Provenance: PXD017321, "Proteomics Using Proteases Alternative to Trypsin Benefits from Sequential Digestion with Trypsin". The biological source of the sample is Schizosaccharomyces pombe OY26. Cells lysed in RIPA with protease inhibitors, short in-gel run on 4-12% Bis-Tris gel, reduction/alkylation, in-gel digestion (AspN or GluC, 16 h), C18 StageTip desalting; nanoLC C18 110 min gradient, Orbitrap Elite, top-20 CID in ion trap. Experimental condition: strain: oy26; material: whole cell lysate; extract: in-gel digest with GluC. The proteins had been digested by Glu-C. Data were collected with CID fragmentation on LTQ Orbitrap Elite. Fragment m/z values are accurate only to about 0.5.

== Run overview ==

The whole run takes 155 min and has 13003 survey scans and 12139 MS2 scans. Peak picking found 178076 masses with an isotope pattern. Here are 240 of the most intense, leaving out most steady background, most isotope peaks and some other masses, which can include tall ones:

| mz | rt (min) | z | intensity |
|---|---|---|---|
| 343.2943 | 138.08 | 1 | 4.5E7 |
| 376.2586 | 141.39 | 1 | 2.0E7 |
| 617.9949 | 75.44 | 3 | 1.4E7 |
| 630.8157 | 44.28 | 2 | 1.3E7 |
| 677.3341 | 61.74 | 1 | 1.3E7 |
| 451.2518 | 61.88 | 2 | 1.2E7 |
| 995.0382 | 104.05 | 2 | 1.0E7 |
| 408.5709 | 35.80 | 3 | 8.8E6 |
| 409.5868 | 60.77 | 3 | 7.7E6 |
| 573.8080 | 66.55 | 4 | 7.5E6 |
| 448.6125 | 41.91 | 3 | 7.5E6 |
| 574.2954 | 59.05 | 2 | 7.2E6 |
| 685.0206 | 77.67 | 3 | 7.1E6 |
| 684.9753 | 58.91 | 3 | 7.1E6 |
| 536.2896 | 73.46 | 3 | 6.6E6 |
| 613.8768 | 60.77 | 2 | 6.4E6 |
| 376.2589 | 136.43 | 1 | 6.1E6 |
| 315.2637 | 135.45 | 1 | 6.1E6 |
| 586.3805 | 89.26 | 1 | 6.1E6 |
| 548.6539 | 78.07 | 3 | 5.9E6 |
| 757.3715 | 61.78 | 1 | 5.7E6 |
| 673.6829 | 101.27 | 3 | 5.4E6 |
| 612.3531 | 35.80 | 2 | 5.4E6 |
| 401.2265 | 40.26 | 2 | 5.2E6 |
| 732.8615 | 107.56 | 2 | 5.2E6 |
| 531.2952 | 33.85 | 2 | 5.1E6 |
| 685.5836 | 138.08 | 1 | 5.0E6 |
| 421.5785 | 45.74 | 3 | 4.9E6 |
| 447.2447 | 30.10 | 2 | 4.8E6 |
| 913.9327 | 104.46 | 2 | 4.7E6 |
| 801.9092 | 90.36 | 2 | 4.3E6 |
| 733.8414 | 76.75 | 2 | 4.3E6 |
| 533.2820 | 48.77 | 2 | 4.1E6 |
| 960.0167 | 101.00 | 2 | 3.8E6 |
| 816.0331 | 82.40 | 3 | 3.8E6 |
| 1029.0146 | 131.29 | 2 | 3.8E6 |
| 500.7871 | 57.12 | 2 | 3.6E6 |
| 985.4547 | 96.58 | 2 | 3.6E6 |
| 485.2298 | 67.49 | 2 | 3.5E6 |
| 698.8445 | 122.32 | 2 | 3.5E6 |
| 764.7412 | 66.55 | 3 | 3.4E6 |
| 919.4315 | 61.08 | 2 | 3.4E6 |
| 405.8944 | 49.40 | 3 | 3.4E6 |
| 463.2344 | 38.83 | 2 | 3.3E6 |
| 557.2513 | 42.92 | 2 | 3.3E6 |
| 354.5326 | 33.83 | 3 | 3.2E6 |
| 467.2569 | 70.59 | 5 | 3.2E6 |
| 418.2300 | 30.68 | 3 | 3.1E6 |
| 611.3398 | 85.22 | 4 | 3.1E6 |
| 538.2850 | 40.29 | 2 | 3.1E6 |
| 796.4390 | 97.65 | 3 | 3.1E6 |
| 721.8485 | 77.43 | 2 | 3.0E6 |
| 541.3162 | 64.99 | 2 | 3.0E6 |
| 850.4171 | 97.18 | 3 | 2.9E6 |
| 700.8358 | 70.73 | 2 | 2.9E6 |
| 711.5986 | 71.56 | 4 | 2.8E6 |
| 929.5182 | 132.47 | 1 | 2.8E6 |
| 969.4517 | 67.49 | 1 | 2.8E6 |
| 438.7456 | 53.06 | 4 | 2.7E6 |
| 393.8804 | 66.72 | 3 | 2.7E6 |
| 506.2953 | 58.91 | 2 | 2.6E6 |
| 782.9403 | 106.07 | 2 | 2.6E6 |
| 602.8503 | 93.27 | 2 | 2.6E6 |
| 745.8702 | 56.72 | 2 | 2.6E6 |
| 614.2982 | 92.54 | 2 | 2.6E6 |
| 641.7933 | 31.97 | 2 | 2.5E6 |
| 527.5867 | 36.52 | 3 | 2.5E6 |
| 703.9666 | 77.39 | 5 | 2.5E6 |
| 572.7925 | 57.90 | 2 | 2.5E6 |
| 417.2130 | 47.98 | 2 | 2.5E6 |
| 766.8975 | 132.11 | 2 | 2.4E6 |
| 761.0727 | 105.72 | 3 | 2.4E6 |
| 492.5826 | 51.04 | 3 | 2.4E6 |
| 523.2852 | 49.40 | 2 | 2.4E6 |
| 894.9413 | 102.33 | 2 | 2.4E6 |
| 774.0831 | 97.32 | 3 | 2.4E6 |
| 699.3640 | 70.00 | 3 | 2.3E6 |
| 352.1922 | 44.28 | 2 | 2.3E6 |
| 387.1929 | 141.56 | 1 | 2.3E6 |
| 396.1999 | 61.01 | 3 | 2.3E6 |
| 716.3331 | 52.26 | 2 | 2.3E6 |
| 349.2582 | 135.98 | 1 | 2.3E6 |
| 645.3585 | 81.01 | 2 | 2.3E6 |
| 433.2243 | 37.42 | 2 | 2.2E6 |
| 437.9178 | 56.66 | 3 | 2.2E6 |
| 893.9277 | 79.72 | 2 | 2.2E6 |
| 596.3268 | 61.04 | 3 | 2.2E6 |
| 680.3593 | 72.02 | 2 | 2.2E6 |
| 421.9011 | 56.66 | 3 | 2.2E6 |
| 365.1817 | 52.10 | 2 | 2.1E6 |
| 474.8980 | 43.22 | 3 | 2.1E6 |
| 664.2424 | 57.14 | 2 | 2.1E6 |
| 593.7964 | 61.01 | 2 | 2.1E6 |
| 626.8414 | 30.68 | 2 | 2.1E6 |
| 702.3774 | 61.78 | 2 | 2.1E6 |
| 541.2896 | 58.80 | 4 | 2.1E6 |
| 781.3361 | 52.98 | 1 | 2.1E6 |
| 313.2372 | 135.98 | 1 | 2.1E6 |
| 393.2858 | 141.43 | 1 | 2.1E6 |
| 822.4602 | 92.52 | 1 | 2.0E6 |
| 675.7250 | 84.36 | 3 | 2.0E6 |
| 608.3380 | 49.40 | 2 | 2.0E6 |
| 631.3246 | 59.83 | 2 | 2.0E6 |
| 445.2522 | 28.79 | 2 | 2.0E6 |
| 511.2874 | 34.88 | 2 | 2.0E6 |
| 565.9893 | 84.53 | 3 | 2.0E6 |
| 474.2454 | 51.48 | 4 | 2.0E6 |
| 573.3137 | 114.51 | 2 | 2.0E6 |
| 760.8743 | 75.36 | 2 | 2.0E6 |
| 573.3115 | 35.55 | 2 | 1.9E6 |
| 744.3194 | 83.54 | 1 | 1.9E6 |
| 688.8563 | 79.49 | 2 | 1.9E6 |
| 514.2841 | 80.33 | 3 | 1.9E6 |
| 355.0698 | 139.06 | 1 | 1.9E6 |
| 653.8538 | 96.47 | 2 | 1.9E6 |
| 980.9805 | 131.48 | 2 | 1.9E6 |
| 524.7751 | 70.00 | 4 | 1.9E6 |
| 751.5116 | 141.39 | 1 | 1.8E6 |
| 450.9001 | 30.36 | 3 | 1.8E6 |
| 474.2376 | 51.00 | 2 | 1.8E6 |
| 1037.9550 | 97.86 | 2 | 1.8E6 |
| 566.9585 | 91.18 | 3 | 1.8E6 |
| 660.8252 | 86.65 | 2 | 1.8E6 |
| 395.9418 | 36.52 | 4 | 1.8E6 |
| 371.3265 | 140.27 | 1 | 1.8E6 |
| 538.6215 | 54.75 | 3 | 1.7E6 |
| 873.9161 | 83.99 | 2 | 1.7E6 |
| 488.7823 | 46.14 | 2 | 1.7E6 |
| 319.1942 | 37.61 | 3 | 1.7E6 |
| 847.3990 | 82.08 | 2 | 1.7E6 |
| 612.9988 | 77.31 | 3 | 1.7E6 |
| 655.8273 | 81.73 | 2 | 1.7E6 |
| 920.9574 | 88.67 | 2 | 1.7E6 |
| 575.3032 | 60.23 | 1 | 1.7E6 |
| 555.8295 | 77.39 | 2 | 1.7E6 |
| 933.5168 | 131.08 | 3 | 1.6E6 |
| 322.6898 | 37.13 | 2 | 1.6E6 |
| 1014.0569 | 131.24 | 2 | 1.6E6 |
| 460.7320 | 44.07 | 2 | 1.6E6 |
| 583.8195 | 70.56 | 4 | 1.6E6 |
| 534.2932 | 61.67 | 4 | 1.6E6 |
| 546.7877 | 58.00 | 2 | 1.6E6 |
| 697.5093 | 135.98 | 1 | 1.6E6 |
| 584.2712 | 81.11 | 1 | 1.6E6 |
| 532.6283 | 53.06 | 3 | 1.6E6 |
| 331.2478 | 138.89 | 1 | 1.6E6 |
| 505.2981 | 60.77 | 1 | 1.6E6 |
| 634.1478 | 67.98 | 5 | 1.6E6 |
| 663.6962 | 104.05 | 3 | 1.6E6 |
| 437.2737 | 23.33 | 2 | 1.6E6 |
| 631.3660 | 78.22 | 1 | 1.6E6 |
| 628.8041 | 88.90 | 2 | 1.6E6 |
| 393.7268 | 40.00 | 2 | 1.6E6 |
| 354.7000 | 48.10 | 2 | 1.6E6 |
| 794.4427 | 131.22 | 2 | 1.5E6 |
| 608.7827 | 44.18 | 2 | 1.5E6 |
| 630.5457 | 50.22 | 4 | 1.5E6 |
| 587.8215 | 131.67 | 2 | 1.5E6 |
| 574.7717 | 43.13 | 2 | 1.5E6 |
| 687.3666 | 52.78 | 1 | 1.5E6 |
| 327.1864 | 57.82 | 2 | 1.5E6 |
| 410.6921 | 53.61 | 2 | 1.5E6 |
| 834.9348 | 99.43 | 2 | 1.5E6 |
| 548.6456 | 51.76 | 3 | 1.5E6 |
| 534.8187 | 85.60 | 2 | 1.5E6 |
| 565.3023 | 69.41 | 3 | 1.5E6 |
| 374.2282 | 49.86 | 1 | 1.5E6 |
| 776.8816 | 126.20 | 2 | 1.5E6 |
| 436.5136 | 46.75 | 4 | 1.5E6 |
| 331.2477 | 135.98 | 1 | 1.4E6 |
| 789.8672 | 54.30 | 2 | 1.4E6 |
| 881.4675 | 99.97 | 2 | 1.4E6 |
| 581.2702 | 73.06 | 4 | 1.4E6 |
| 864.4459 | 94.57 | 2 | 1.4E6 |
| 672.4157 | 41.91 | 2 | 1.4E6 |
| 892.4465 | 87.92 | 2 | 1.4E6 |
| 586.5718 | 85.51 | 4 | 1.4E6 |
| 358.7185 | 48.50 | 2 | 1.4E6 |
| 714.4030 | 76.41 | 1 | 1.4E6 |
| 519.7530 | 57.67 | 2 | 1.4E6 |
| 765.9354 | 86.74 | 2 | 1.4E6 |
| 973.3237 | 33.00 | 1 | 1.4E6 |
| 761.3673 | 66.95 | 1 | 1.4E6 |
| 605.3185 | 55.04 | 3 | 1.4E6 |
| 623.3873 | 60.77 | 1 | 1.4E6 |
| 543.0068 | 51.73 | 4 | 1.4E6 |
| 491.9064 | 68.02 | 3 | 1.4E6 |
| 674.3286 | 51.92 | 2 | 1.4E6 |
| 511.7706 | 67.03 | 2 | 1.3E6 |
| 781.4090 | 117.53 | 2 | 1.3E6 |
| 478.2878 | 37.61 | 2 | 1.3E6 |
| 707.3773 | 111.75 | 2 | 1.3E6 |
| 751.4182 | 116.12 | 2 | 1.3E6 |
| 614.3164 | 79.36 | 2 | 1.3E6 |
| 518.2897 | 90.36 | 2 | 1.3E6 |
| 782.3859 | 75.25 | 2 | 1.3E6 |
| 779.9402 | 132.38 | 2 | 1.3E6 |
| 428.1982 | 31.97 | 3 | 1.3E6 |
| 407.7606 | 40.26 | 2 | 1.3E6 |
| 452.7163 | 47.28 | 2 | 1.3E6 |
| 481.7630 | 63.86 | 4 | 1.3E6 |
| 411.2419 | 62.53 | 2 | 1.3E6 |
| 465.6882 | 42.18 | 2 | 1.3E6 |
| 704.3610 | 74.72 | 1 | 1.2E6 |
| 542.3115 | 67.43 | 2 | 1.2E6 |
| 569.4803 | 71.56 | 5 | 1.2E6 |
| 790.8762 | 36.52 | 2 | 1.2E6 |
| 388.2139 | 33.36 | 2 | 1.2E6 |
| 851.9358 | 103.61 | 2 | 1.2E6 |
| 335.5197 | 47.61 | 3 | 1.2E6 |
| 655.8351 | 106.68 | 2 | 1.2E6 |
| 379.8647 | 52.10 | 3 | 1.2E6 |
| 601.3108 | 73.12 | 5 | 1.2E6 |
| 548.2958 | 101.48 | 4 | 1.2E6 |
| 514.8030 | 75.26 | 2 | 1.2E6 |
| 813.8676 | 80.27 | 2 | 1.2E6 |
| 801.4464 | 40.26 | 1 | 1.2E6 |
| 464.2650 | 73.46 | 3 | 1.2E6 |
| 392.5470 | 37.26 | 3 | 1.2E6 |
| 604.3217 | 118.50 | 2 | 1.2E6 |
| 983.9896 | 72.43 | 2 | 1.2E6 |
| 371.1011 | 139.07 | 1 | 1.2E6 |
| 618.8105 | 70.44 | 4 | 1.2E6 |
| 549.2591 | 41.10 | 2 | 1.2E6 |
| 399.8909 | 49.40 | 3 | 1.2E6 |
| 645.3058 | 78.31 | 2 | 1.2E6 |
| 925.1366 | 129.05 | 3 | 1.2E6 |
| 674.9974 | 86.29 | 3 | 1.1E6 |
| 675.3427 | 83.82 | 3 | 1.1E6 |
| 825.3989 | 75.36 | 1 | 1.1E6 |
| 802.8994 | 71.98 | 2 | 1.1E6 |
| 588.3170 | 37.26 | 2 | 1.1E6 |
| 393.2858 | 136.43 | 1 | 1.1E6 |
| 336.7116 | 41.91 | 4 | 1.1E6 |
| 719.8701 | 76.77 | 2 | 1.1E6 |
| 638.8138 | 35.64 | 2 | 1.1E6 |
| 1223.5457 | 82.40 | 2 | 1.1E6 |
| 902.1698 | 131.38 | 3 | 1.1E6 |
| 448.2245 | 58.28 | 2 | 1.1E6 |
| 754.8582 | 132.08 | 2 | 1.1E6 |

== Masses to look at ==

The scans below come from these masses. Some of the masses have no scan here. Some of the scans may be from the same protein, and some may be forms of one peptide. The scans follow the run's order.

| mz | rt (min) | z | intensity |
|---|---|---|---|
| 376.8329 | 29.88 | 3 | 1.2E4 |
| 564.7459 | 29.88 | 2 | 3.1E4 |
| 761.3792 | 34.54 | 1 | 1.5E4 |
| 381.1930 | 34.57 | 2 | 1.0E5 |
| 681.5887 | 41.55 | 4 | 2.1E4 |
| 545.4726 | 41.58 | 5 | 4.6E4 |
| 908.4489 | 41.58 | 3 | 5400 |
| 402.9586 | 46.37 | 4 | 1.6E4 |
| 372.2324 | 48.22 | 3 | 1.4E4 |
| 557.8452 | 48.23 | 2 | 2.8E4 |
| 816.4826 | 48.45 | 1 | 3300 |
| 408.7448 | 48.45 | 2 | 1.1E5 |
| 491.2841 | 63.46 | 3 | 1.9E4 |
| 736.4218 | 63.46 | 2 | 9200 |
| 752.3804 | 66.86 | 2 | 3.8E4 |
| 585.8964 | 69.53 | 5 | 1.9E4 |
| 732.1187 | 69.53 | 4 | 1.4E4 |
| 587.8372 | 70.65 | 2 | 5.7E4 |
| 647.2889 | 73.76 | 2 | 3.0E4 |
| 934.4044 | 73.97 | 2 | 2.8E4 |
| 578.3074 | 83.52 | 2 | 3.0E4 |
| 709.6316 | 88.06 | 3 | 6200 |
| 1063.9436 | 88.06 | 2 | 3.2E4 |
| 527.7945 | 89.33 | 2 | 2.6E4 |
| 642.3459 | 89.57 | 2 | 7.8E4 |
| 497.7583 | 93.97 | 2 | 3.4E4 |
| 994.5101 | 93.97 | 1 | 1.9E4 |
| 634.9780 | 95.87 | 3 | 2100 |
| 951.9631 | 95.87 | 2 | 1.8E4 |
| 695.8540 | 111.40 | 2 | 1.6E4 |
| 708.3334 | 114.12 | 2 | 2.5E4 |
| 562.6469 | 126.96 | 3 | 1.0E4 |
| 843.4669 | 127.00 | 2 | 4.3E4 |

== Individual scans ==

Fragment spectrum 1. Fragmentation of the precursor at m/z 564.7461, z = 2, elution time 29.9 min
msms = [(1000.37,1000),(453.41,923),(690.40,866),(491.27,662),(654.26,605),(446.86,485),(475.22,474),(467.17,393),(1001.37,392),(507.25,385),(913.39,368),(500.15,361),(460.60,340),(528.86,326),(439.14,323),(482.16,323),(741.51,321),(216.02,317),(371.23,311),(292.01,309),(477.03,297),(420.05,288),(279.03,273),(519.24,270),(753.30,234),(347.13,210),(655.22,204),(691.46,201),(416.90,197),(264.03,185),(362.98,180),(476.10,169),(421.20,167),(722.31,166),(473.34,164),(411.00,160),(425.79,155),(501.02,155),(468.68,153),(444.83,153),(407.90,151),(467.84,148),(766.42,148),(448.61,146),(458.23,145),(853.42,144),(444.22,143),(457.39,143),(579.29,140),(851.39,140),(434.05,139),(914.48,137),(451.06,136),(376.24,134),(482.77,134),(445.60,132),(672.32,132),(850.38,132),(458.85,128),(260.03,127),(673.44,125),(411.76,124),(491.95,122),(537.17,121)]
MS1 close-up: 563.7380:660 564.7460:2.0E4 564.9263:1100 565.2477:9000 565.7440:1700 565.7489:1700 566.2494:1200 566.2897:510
Matched peaks: y2+ +ME at 279.03; y3+ +C(+57.02) at 439.14; y5+ +SK at 654.26; y6+ +V at 753.30; y7+ +C(+57.02) at 913.39; y7++ at 457.39; y8+ +S at 1000.37; b2+ +KS at 216.02; b3+ +C(+57.02) at 376.24; b4+ +V at 475.22; b6+ +SK at 690.40; b7+ +C(+57.02) at 850.38; b8++ +M at 491.27; b4-NH3+ at 458.23; b6-H2O+ at 672.32; b4+ M+1 at 476.10; y5+ M+1 at 655.22; b6+ M+1 at 691.46; y7+ M+1 at 914.48; y8+ M+1 at 1001.37
Proposed peptide: KSC(+57.02)VSKC(+57.02)ME
ID confidence: confident, 99%
Close rivals: none

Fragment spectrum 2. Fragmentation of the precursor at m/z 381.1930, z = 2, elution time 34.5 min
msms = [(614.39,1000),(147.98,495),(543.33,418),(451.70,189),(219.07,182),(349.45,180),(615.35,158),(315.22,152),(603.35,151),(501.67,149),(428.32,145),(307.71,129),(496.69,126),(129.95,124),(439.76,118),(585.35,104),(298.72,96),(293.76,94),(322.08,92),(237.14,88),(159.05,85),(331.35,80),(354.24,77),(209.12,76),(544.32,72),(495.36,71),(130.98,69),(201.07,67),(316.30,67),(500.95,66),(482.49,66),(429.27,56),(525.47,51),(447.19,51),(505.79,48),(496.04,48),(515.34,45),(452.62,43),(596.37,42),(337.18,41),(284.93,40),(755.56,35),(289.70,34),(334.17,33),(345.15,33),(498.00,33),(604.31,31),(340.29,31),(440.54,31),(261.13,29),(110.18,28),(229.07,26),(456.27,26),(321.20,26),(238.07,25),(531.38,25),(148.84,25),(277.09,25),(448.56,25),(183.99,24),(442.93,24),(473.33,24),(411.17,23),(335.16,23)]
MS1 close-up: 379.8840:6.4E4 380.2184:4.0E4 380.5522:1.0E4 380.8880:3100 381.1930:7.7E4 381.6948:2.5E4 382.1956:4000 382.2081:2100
Matched peaks: y1+ +E at 147.98; y2+ +A at 219.07; y3+ +D at 334.17; y4+ +L at 447.19; y5+ +R at 603.35; b2+ +SA at 159.05; b3+ +R at 315.22; b4+ +L at 428.32; b5+ +D at 543.33; b6+ +A at 614.39; b6++ at 307.71; y5-H2O+ at 585.35; b4-NH3+ at 411.17; b6-H2O+ at 596.37; a5+ at 515.34; b5+ M+1 at 544.32; y5+ M+1 at 604.31; b6+ M+1 at 615.35
Proposed peptide: SARLDAE
ID confidence: confident, 99%
Close rivals: none

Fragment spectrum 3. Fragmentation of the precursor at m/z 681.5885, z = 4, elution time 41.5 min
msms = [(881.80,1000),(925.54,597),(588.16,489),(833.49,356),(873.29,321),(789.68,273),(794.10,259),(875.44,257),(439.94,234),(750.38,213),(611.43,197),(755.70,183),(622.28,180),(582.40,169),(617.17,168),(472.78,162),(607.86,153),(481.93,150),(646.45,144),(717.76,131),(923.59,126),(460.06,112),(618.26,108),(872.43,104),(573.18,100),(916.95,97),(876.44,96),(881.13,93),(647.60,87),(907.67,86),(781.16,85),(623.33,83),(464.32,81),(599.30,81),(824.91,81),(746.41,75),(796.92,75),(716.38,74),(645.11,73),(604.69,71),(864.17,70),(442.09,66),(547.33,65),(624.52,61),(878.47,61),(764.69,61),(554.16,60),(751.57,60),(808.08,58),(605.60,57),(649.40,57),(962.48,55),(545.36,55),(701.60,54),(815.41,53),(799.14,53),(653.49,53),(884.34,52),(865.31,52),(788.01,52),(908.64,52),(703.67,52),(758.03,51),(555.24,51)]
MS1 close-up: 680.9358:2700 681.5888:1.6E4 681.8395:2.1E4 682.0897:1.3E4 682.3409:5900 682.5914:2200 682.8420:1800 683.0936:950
Matched peaks: y4+ at 464.32; y6+ +GT at 622.28; y7+ +K at 750.38; y8+ +K at 878.47; y12++ at 646.45; y15++ +GND at 789.68; y17++ +PS at 881.80; y17+++ at 588.16; y22+++ at 755.70; b5+ at 573.18; b8+ +SSK at 875.44; b9+ +S at 962.48; b9++ at 481.93; b18++ at 923.59; y5-H2O+ at 547.33; y8++ or b13+++ at 439.94; y6+ M+1 at 623.33; y7+ M+1 at 751.57; b8+ M+1 at 876.44
Proposed peptide: (+42.01)-SSKDISSKSPSGNDALNDKKGTKTSE
ID confidence: confident, 99%
Close rivals: none

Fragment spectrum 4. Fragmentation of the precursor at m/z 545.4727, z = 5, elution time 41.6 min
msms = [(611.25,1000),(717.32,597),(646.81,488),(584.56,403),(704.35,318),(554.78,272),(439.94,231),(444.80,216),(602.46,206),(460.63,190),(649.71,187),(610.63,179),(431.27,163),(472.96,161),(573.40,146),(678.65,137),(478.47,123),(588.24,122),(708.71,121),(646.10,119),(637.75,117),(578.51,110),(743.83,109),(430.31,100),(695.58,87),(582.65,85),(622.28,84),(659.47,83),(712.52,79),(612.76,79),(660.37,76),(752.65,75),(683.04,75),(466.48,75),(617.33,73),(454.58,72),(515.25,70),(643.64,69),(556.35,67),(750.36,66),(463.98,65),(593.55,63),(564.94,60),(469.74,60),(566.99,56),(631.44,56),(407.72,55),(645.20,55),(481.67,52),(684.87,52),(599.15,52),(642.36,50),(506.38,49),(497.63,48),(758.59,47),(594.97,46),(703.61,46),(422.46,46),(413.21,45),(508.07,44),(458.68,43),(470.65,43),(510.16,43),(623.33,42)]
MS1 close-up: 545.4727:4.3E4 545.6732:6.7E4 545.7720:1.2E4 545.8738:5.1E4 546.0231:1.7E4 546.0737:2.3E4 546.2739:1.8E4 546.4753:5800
The same neutral mass as scan 3, at another charge and at about the same time. Shared peaks include that scan's b5+, y6+ and y7+.
Matched peaks: y6+ at 622.28; y7+ +K at 750.36; y13++ at 704.35; b5+ at 573.40; b12++ at 602.46; b13++ +N at 659.47; b14++ +D at 717.32; y8++ or b13+++ at 439.94; y6+ M+1 at 623.33
Proposed peptide: (+42.01)-SSKDISSKSPSGNDALNDKKGTKTSE
ID confidence: confident, 99%
Close rivals: none

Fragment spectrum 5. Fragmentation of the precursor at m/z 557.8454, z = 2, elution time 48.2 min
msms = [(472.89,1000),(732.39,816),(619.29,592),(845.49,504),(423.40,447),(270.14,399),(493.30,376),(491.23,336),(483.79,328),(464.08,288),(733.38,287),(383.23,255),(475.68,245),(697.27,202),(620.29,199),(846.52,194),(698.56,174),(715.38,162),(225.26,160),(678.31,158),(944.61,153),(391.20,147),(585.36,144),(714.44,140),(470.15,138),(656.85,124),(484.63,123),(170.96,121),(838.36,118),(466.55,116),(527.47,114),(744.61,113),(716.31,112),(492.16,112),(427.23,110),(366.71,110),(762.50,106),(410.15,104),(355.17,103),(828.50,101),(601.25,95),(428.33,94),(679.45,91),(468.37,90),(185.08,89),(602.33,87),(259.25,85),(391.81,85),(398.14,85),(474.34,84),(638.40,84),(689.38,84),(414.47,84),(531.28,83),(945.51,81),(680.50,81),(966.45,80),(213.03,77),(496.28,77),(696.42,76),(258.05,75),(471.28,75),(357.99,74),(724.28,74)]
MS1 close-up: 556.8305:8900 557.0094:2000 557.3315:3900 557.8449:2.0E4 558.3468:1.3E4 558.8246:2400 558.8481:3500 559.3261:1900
Matched peaks: y4+ at 491.23; y5+ +K at 619.29; y6+ +L at 732.39; y6++ at 366.71; y7+ +I at 845.49; y7++ at 423.40; y8+ +V at 944.61; y8++ at 472.89; b2+ +GI at 170.96; b3+ +V at 270.14; b4+ +I at 383.23; b5+ +L at 496.28; y6-NH3+ at 715.38; y7-NH3+ at 828.50; a4+ at 355.17; a5+ at 468.37; y4+ M+1 at 492.16; y5+ M+1 at 620.29; y6+ M+1 at 733.38; y7+ M+1 at 846.52; y8+ M+1 at 945.51
Proposed peptide: GIVILKKNTE
ID confidence: confident, 99%
Close rivals: none

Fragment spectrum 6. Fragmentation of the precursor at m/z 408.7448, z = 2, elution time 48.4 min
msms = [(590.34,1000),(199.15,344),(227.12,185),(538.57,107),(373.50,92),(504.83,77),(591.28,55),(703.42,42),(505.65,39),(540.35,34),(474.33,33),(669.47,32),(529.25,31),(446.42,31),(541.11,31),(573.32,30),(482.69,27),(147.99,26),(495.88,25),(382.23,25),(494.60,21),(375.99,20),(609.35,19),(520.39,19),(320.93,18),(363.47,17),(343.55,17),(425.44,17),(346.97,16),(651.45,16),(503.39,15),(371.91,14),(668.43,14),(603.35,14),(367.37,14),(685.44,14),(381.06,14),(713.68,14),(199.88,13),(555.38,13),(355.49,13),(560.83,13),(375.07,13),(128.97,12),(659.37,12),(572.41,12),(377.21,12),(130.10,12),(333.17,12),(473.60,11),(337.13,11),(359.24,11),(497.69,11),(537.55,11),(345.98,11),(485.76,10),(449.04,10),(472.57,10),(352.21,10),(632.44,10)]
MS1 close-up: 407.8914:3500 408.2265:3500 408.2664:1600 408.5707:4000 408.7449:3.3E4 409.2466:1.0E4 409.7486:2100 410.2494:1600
Matched peaks: y1+ +E at 147.99; y5+ at 590.34; y6+ +I at 703.42; b2+ +LI at 227.12; b6+ at 669.47; y5-NH3+ at 573.32; a2+ at 199.15; y5+ M+1 at 591.28
Proposed peptide: LISKINE
ID confidence: confident, 99%
Close rivals: none

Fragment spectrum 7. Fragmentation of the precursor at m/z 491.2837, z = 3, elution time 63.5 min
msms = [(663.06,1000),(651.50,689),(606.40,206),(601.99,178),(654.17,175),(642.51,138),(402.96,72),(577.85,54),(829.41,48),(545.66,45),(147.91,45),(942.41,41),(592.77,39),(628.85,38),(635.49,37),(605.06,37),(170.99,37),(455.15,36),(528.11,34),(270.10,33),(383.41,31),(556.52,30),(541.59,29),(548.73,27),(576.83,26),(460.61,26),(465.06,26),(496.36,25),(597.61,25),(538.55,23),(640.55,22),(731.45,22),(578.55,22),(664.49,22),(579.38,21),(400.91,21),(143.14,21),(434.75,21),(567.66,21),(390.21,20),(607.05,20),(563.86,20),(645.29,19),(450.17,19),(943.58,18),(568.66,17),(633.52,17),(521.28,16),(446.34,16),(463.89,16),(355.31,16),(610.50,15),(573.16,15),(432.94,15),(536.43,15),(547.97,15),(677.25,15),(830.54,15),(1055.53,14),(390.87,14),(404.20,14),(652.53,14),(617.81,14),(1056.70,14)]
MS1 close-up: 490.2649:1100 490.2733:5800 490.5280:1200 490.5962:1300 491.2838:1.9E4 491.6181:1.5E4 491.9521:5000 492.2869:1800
Against scan 5, this peptide measures about 357.15 Da heavier. Recurring here: that scan's b2+, b3+ and b5+. Moved by the same mass, divided by the ion's charge: that scan's y7++ to 601.99 (y10++ here), y8++ to 651.50 (y11++ here).
Matched peaks: y1+ +E at 147.91; y10++ at 601.99; y11++ +V at 651.50; b2+ +GI at 170.99; b3+ +V at 270.10; b5+ +IL at 496.36; b10++ at 548.73; b12++ +DI at 663.06; y11-H2O++ at 642.51; a2+ at 143.14; b12-H2O++ or b12-NH3++ at 654.17
Proposed peptide: GIVILKKNTEDIE
ID confidence: confident, 99%
Close rivals: none

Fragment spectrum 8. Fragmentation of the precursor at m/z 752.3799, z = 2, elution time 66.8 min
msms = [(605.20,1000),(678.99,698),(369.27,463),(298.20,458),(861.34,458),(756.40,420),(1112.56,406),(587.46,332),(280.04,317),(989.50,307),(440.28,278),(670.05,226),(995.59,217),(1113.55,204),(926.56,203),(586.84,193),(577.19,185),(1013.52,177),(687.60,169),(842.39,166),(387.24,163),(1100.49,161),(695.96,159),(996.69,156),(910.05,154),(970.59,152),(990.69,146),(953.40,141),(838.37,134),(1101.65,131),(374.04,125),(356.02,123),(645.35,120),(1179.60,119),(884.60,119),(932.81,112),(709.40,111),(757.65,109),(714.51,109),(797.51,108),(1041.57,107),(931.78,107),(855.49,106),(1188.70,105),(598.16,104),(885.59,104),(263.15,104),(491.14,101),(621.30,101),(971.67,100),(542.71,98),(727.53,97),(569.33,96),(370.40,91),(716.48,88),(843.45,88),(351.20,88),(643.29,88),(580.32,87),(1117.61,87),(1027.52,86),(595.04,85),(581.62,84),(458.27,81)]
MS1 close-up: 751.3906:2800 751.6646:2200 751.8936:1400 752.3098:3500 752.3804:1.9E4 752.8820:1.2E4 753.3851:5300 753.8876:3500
Matched peaks: y2+ +DE at 263.15; y4+ +VE at 491.14; y7+ +IKE at 861.34; y8+ +K at 989.50; y9+ +Q at 1117.61; y10+ +A at 1188.70; y11++ +T at 645.35; y12++ +T at 695.96; b4+ at 387.24; b6+ +QK at 643.29; b7+ +I at 756.40; b8+ +K at 884.60; b9+ +E at 1013.52; b10+ +V at 1112.56; b12++ +ED at 678.99; y9-NH3+ at 1100.49; b3-H2O+ at 298.20; b9-H2O+ at 995.59; y8+ M+1 at 990.69; b9-H2O+ M+1 at 996.69; y9-NH3+ M+1 at 1101.65; b10+ M+1 at 1113.55
Proposed peptide: (+42.01)-ATTAQKIKEVEDE
ID confidence: confident, 99%
Close rivals: none

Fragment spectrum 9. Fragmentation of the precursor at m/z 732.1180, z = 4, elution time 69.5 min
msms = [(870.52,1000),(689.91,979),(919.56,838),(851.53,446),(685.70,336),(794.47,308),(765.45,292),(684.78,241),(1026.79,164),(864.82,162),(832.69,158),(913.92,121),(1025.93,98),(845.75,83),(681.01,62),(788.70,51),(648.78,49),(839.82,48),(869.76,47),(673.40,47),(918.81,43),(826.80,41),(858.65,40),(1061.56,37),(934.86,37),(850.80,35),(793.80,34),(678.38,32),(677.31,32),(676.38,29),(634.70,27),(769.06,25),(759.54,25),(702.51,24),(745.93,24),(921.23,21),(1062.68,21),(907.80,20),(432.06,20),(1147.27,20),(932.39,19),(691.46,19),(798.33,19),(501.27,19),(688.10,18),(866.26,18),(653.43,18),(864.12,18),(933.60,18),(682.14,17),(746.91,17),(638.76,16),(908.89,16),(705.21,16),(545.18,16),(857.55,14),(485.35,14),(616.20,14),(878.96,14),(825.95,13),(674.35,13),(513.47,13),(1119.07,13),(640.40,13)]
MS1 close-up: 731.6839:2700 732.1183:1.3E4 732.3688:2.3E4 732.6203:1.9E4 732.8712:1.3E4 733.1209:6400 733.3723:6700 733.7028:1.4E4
Matched peaks: y5+ at 673.40; y17++ at 1025.93; y17+++ at 684.78; y20+++ +GNA at 765.45; y23+++ +GNS at 851.53; y24+++ +G at 870.52; y25+++ +F at 919.56; y21+++ or b23+++ at 794.47; y5+ M+1 at 674.35
Proposed peptide: GIFGGNSGNAPSSEDKKSIFMKQIRQE
ID confidence: confident, 99%
Close rivals: none

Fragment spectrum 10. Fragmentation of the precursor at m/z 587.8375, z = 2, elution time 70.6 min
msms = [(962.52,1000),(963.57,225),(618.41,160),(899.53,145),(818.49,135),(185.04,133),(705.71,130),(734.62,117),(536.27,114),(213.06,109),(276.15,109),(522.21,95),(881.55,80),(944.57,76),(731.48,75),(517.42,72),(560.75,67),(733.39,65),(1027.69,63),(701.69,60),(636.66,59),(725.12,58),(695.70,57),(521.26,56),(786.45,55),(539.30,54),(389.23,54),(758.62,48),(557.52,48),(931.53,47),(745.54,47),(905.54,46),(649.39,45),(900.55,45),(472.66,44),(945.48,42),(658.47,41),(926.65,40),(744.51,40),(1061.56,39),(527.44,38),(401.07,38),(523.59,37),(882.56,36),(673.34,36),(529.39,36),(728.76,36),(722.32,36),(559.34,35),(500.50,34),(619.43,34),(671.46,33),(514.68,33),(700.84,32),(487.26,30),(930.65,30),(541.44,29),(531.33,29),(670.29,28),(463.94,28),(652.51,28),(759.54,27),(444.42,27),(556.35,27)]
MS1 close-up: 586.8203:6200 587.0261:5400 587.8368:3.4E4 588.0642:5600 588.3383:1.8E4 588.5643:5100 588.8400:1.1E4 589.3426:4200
Matched peaks: y2+ +KE at 276.15; y3+ +L at 389.23; y4+ +Q at 517.42; y5+ +T at 618.41; y6+ +L at 731.48; y7+ +S at 818.49; y8+ +S at 905.54; y9+ +G at 962.52; y10+ +V at 1061.56; y10++ at 531.33; b2+ +LV at 213.06; b7+ at 658.47; b8+ +Q at 786.45; b9+ +L at 899.53; b10+ +K at 1027.69; y9-H2O+ at 944.57; y10-H2O++ at 522.21; b6-H2O+ at 539.30; b9-H2O+ at 881.55; a2+ at 185.04; a6+ at 529.39; y5+ M+1 at 619.43; b9+ M+1 at 900.55; y9+ M+1 at 963.57
Proposed peptide: LVGSSLTQLKE
ID confidence: confident, 99%
Close rivals: none

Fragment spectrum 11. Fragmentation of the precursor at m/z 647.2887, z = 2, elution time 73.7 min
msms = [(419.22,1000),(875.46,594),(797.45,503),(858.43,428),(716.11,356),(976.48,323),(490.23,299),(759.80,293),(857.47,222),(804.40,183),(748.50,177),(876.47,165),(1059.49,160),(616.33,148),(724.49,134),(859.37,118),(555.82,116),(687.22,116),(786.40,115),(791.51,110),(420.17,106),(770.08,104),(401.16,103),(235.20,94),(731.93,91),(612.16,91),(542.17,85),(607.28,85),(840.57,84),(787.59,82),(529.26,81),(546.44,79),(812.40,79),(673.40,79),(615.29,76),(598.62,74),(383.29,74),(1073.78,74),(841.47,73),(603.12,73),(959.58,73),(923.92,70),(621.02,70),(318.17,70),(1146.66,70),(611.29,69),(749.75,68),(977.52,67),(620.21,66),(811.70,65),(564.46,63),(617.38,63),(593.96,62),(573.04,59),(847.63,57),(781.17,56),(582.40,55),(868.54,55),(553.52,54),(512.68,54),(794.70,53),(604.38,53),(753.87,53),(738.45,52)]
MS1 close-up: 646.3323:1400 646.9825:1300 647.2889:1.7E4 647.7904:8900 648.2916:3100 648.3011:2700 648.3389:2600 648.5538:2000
Matched peaks: y2+ +SE at 235.20; y4+ +PS at 419.22; y5+ +A at 490.23; y6+ +N at 604.38; y8+ +SG at 748.50; y11+ +GGN at 976.48; b3+ +GIF at 318.17; b6+ +GGN at 546.44; b9+ +SGN at 804.40; b10+ +A at 875.46; b12+ +PS at 1059.49; b13+ +S at 1146.66; y4-H2O+ at 401.16; b6-NH3+ at 529.26; b7-H2O+ at 615.29; b7-NH3+ at 616.33; b8-NH3+ at 673.40; b9-H2O+ at 786.40; b10-H2O+ at 857.47; b10-NH3+ at 858.43; y4+ M+1 at 420.17; b7-NH3+ M+1 at 617.38; b10-NH3+ M+1 at 859.37; b10+ M+1 at 876.47; y11+ M+1 at 977.52
Proposed peptide: GIFGGNSGNAPSSE
ID confidence: confident, 99%
Close rivals: none

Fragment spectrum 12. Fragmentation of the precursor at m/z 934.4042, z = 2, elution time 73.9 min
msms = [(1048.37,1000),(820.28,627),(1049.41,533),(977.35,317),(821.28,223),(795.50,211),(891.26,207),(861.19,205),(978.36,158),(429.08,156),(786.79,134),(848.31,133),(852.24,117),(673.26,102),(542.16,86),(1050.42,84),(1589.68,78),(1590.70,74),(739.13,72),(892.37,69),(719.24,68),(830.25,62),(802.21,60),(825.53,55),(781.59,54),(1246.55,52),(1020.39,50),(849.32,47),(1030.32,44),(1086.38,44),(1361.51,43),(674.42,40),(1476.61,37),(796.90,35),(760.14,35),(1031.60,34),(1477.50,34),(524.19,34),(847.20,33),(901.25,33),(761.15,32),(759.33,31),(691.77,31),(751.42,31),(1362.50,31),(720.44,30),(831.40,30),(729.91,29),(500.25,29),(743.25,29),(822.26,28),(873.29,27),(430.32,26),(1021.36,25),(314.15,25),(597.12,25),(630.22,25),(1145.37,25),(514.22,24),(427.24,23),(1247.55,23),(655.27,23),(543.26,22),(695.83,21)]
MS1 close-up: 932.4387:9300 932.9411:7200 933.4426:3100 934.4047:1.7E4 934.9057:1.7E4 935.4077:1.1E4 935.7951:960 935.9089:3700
Matched peaks: y7+ at 820.28; y8+ +A at 891.26; b6+ at 719.24; b7+ +E at 848.31; b8+ +E at 977.35; b9+ +A at 1048.37; b10+ +P at 1145.37; b11+ +T at 1246.55; b12+ +D at 1361.51; b13+ +D at 1476.61; b14+ +L at 1589.68; b14++ at 795.50; y7-H2O+ at 802.21; y8-H2O+ at 873.29; b7-H2O+ at 830.25; b9-H2O+ at 1030.32; b14-NH3++ or b14-H2O++ at 786.79; y15++ or b15++ at 861.19; y7+ M+1 at 821.28; b7+ M+1 at 849.32; y8+ M+1 at 892.37; b8+ M+1 at 978.36; b9+ M+1 at 1049.41; b11+ M+1 at 1247.55; b12+ M+1 at 1362.50; b13+ M+1 at 1477.50; b14+ M+1 at 1590.70
Proposed peptide: FASRQEEEAPTDDLME
ID confidence: confident, 99%
Close rivals: none

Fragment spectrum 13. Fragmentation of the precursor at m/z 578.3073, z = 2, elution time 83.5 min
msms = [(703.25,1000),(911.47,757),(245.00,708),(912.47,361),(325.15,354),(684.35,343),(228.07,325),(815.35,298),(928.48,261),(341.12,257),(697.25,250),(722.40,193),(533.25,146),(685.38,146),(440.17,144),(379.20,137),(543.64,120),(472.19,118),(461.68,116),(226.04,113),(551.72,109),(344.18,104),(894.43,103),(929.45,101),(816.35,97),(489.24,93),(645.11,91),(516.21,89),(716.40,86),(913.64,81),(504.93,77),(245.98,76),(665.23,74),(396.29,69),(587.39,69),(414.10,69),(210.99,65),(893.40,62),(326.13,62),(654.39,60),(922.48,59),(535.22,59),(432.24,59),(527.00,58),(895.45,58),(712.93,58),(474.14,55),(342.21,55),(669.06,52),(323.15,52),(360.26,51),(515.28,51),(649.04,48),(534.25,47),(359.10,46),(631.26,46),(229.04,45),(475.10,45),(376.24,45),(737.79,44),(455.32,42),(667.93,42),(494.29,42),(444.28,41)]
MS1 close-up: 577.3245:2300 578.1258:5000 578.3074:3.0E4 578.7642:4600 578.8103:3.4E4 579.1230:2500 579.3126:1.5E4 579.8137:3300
Matched peaks: y2+ +PE at 245.00; y3+ +V at 344.18; y6+ +DPK at 684.35; y7+ +M at 815.35; y8+ +L at 928.48; b2+ +LN at 228.07; b3+ +L at 341.12; b5+ +MD at 587.39; b8+ +PKV at 911.47; b2-NH3+ at 210.99; b3-H2O+ at 323.15; b8-H2O+ at 893.40; b8-NH3+ at 894.43; a4+ at 444.28; y4+ or b4+ at 472.19; y6+ M+1 at 685.38; y7+ M+1 at 816.35; b8-NH3+ M+1 at 895.45; b8+ M+1 at 912.47; y8+ M+1 at 929.45
Proposed peptide: LNLMDPKVPE
ID confidence: confident, 99%
Close rivals: none

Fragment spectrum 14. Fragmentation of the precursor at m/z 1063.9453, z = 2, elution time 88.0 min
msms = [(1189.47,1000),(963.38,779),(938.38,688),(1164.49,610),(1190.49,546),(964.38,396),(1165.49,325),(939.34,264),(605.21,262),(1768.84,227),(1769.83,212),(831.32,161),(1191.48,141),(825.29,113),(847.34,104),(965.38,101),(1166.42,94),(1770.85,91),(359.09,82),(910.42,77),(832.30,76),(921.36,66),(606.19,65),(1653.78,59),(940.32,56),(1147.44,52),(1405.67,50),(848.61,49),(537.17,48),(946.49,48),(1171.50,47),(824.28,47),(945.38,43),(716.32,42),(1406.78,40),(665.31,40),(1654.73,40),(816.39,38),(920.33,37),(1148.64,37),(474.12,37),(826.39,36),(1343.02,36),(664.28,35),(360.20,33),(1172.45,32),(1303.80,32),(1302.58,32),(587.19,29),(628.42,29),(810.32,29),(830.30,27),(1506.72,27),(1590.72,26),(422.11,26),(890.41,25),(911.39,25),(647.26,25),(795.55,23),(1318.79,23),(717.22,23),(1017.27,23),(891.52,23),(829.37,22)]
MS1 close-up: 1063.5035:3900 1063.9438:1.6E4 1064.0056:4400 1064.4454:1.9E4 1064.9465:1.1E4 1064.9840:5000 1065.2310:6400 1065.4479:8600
Matched peaks: y3+ +PNE at 359.09; y4+ +D at 474.12; y9+ at 963.38; y11+ +PE at 1189.47; y12+ +I at 1302.58; y14+ +KC(+57.02) at 1590.72; b3+ +NC(+57.02)F at 422.11; b4+ +D at 537.17; b5+ +K at 665.31; b6+ +C(+57.02) at 825.29; b7+ +I at 938.38; b9+ +PE at 1164.49; b12+ +PGS at 1405.67; b13+ +T at 1506.72; b14+ +F at 1653.78; b15+ +D at 1768.84; y9-H2O+ at 945.38; y11-H2O+ at 1171.50; b5-H2O+ at 647.26; b7-H2O+ at 920.33; b7-NH3+ at 921.36; b8-H2O+ at 1017.27; b9-NH3+ at 1147.44; a7+ at 910.42; b6+ M+1 at 826.39; b7+ M+1 at 939.34; y9+ M+1 at 964.38; b9-NH3+ M+1 at 1148.64; b9+ M+1 at 1165.49; y11+ M+1 at 1190.49; b12+ M+1 at 1406.78; b14+ M+1 at 1654.73; b15+ M+1 at 1769.83
Proposed peptide: NC(+57.02)FDKC(+57.02)IPEPGSTFDPNE
ID confidence: confident, 99%
Close rivals: none

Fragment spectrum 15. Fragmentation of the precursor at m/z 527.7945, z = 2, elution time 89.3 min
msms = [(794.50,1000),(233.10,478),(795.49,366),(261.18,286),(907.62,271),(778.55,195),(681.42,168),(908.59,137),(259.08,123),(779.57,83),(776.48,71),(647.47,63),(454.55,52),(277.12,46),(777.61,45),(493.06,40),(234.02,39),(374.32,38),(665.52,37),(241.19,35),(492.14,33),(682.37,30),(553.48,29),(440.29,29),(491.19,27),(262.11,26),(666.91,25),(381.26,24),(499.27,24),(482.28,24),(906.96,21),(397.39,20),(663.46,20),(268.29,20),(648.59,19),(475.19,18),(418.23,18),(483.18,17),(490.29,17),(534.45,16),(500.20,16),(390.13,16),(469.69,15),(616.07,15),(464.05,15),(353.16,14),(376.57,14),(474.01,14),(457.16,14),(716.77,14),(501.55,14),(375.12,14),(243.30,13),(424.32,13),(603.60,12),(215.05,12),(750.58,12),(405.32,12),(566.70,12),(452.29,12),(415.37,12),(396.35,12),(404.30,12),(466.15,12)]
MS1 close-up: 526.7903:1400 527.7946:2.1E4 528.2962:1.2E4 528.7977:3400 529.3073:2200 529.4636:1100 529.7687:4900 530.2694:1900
Matched peaks: y2+ +EE at 277.12; y5+ +KYI at 681.42; y6+ +L at 794.50; b2+ +FI at 261.18; b3+ +L at 374.32; b5+ +KY at 665.52; b6+ +I at 778.55; y2-H2O+ at 259.08; y6-H2O+ at 776.48; b5-H2O+ at 647.47; a2+ at 233.10; y7+ or b7+ at 907.62; b5-H2O+ M+1 at 648.59; y5+ M+1 at 682.37; y6-H2O+ M+1 at 777.61; b6+ M+1 at 779.57; y6+ M+1 at 795.49
Proposed peptide: FILKYIEE
ID confidence: confident, 99%
Close rivals: none

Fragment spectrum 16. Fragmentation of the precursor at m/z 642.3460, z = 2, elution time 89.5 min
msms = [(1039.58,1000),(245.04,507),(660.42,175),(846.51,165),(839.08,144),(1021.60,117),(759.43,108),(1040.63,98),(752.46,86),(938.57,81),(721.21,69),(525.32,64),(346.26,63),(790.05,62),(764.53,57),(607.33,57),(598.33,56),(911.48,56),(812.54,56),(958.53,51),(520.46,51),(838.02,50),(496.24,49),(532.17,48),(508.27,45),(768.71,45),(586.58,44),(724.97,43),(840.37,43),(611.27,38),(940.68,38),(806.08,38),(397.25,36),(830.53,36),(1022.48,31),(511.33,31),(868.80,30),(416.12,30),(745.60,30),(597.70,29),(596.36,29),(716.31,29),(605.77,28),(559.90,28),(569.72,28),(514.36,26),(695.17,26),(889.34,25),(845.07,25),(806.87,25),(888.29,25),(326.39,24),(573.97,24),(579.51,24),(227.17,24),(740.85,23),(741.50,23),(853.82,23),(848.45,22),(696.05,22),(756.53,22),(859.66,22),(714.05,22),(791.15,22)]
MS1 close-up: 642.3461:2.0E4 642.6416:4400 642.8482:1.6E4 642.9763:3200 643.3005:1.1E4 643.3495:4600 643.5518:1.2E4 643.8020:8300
Matched peaks: y2+ +PE at 245.04; y3+ +T at 346.26; y5+ +DA at 532.17; y6+ +Q at 660.42; y7+ +V at 759.43; y8+ +A at 830.53; y9+ +Q at 958.53; b3+ +LLV at 326.39; b5+ +QA at 525.32; b7+ +VQ at 752.46; b9+ +DA at 938.57; b10+ +T at 1039.58; b5-NH3+ at 508.27; b6-NH3+ at 607.33; b10-H2O+ at 1021.60; b10+ M+1 at 1040.63
Proposed peptide: LLVQAVQDATPE
ID confidence: confident, 99%
Close rivals: none

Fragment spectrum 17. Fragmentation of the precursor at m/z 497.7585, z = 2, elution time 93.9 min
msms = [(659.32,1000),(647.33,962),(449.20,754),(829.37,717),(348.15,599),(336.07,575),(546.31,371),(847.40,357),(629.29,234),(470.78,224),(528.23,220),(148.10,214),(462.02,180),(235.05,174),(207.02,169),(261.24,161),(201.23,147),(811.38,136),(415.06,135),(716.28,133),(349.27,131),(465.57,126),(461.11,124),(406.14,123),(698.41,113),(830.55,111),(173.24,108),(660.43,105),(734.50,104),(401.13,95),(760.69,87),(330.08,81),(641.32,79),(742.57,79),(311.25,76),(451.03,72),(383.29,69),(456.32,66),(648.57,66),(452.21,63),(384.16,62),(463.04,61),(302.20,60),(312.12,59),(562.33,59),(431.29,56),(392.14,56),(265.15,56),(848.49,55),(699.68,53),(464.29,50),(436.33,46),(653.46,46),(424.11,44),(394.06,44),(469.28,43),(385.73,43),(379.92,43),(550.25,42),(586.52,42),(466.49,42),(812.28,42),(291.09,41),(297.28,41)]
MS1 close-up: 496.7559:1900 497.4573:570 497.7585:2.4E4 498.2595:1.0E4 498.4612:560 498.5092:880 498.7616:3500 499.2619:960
Matched peaks: y1+ +E at 148.10; y2+ +L at 261.24; y3+ +S at 348.15; y4+ +T at 449.20; y5+ +L at 562.33; y6+ +P at 659.32; b2+ +AY at 235.05; b3+ +T at 336.07; b5+ +PL at 546.31; b6+ +T at 647.33; b7+ +S at 734.50; b8+ +L at 847.40; y3-H2O+ at 330.08; y4-H2O+ at 431.29; y6-H2O+ at 641.32; b5-H2O+ at 528.23; b6-H2O+ at 629.29; b7-H2O+ at 716.28; b8-H2O+ at 829.37; a2+ at 207.02; y6+ M+1 at 660.43; b8-H2O+ M+1 at 830.55; b8+ M+1 at 848.49
Proposed peptide: AYTPLTSLE
ID confidence: confident, 98%
Close rivals: none

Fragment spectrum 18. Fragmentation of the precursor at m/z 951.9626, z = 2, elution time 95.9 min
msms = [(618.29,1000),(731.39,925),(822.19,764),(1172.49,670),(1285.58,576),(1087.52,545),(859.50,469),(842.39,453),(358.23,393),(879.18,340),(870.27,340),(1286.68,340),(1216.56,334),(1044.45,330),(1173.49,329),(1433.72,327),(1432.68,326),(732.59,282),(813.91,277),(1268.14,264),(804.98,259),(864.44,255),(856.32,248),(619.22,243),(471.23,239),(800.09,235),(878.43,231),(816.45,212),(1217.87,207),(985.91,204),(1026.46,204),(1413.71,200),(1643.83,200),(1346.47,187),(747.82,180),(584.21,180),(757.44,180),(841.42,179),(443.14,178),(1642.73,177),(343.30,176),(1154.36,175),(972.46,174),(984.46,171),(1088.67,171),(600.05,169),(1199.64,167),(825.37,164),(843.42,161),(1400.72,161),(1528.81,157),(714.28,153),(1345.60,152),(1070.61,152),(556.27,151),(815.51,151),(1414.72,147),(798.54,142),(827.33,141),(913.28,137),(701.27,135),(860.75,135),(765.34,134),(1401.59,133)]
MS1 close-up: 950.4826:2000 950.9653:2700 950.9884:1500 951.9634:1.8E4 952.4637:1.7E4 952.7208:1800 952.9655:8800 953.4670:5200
Matched peaks: y5+ at 618.29; y6+ +L at 731.39; y7+ +Q at 859.50; y8+ +L at 972.46; y9+ +D at 1087.52; y10+ +E at 1216.56; y11+ +E at 1345.60; y12+ +S at 1432.68; b3+ +LED at 358.23; b4+ +L at 471.23; b7+ +SEE at 816.45; b9+ +DL at 1044.45; b10+ +Q at 1172.49; b11+ +L at 1285.58; b12+ +K at 1413.71; b14+ +ND at 1642.73; b15++ +L at 878.43; y6-NH3+ at 714.28; y7-H2O+ at 841.42; y7-NH3+ at 842.39; b8-H2O+ at 913.28; b9-H2O+ at 1026.46; a4+ at 443.14; y5+ M+1 at 619.22; y7-NH3+ M+1 at 843.42; y9+ M+1 at 1088.67; b10+ M+1 at 1173.49; b11+ M+1 at 1286.68; b12+ M+1 at 1414.72; y12+ M+1 at 1433.72
Proposed peptide: LEDLSEEDLQLKNDLE
ID confidence: confident, 99%
Close rivals: none

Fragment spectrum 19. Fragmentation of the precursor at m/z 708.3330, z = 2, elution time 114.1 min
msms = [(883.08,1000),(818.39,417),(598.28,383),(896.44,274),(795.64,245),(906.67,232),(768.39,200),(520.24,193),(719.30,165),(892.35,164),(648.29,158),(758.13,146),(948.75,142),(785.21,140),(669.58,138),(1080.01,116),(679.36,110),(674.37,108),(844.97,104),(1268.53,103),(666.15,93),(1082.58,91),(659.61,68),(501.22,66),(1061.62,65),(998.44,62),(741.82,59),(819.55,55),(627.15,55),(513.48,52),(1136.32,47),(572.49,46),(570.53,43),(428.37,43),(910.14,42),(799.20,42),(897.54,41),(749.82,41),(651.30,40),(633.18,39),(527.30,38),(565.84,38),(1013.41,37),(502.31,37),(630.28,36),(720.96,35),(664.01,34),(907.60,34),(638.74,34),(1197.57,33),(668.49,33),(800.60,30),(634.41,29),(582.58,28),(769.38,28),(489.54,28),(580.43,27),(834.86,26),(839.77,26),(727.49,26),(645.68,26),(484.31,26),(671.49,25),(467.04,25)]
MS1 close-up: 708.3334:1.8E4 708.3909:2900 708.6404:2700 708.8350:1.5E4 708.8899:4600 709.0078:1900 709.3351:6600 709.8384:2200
Matched peaks: y4+ at 520.24; y5+ +Q at 648.29; y6+ +A at 719.30; y7+ +V at 818.39; y9+ +GW at 1061.62; b6+ at 598.28; b8+ +VA at 768.39; b9+ +Q at 896.44; b10+ +W at 1082.58; b11+ +D at 1197.57; b12+ +A at 1268.53; y5-H2O+ at 630.28; b7-H2O+ at 679.36; b8+ M+1 at 769.38; y7+ M+1 at 819.55; b9+ M+1 at 897.54
Proposed peptide: GLPSGWVAQWDAE
ID confidence: confident, 98%
Close rivals: none

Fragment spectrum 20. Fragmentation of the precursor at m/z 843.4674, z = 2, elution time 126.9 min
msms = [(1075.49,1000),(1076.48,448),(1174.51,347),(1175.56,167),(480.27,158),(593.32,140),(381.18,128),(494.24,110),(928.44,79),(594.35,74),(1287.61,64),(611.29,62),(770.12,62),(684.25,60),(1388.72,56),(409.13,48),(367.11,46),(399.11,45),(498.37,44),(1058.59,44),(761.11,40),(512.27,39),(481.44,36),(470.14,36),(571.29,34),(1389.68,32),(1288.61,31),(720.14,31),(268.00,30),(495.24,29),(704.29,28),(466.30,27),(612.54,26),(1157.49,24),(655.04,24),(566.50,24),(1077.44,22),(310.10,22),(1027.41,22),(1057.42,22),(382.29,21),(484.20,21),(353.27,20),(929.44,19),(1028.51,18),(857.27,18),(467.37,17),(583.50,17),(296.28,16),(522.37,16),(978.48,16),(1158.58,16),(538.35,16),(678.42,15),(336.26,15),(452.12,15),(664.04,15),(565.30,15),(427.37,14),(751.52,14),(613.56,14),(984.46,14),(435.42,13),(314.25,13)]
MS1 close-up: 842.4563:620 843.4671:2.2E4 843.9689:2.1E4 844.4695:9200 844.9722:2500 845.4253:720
Matched peaks: y4+ at 470.14; y5+ +T at 571.29; y6+ +L at 684.25; y9+ +PFF at 1075.49; y10+ +V at 1174.51; y11+ +I at 1287.61; y12+ +T at 1388.72; b4+ at 399.11; b5+ +I at 512.27; b6+ +V at 611.29; y9-H2O+ at 1057.42; y10-NH3+ at 1157.49; b4-H2O+ at 381.18; b5-H2O+ at 494.24; b6-H2O+ at 593.32; a5+ at 484.20; b4-H2O+ M+1 at 382.29; y9+ M+1 at 1076.48; y10-NH3+ M+1 at 1158.58; y10+ M+1 at 1175.56; y11+ M+1 at 1288.61; y12+ M+1 at 1389.68
Proposed peptide: LALTIVPFFLTHNAE
ID confidence: confident, 99%
Close rivals: none

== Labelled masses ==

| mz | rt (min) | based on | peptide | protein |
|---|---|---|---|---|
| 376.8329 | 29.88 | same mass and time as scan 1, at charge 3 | KSC(+57.02)VSKC(+57.02)ME | tim13 |
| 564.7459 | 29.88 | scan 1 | KSC(+57.02)VSKC(+57.02)ME | tim13 |
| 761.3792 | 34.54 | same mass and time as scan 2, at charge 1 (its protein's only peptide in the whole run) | SARLDAE | rps901 (or a close relative) (rests on one peptide) |
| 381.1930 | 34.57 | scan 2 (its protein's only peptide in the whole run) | SARLDAE | rps901 (or a close relative) (rests on one peptide) |
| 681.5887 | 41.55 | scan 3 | (+42.01)-SSKDISSKSPSGNDALNDKKGTKTSE | rpn1 |
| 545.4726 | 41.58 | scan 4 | (+42.01)-SSKDISSKSPSGNDALNDKKGTKTSE | rpn1 |
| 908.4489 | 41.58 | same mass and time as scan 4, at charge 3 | (+42.01)-SSKDISSKSPSGNDALNDKKGTKTSE | rpn1 |
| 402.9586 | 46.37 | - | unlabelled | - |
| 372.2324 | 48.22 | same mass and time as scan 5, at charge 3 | GIVILKKNTE | rpn1 |
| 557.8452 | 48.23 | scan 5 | GIVILKKNTE | rpn1 |
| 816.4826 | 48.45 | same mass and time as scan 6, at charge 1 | LISKINE | tim13 |
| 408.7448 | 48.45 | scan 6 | LISKINE | tim13 |
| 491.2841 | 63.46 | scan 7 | GIVILKKNTEDIE | rpn1 |
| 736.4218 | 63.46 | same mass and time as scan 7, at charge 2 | GIVILKKNTEDIE | rpn1 |
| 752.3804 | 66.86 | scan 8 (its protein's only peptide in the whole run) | (+42.01)-ATTAQKIKEVEDE | SPAC9.07c (rests on one peptide) |
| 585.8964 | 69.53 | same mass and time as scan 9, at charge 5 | GIFGGNSGNAPSSEDKKSIFMKQIRQE | tim13 |
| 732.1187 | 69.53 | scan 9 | GIFGGNSGNAPSSEDKKSIFMKQIRQE | tim13 |
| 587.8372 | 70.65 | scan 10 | LVGSSLTQLKE | rpn1 |
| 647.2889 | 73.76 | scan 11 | GIFGGNSGNAPSSE | tim13 |
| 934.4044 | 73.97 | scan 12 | FASRQEEEAPTDDLME | rpn1 |
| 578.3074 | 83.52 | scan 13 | LNLMDPKVPE | rpn1 |
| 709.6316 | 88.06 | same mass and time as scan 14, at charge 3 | NC(+57.02)FDKC(+57.02)IPEPGSTFDPNE | tim13 |
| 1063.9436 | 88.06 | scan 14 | NC(+57.02)FDKC(+57.02)IPEPGSTFDPNE | tim13 |
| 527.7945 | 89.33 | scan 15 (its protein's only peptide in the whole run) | FILKYIEE | atp19 (rests on one peptide) |
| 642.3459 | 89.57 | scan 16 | LLVQAVQDATPE | rpn1 |
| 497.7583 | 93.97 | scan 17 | AYTPLTSLE | rpn1 |
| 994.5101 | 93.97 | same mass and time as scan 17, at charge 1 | AYTPLTSLE | rpn1 |
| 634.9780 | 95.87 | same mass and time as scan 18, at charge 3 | LEDLSEEDLQLKNDLE | rpn1 |
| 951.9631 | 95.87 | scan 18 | LEDLSEEDLQLKNDLE | rpn1 |
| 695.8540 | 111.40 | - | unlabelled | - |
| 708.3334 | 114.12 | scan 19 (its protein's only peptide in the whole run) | GLPSGWVAQWDAE | SPBC660.06 (rests on one peptide) |
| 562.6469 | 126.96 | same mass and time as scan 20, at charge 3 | LALTIVPFFLTHNAE | rpn1 |
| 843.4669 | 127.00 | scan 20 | LALTIVPFFLTHNAE | rpn1 |

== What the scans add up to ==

- Scans 1, 6, 9, 11 and 14: 5 peptides of Mitochondrial import inner membrane translocase subunit tim13 (tim13, Q10481). These scans cover residues 2-28 and 37-70 of its 95 residues.
- Scans 3, 4, 5, 7, 10, 12, 13, 16, 17, 18 and 20: 10 peptides of 26S proteasome regulatory subunit rpn1 (rpn1, P87048). These scans cover residues 2-27, 43-81, 173-203, 334-343 and 867-888 of its 891 residues.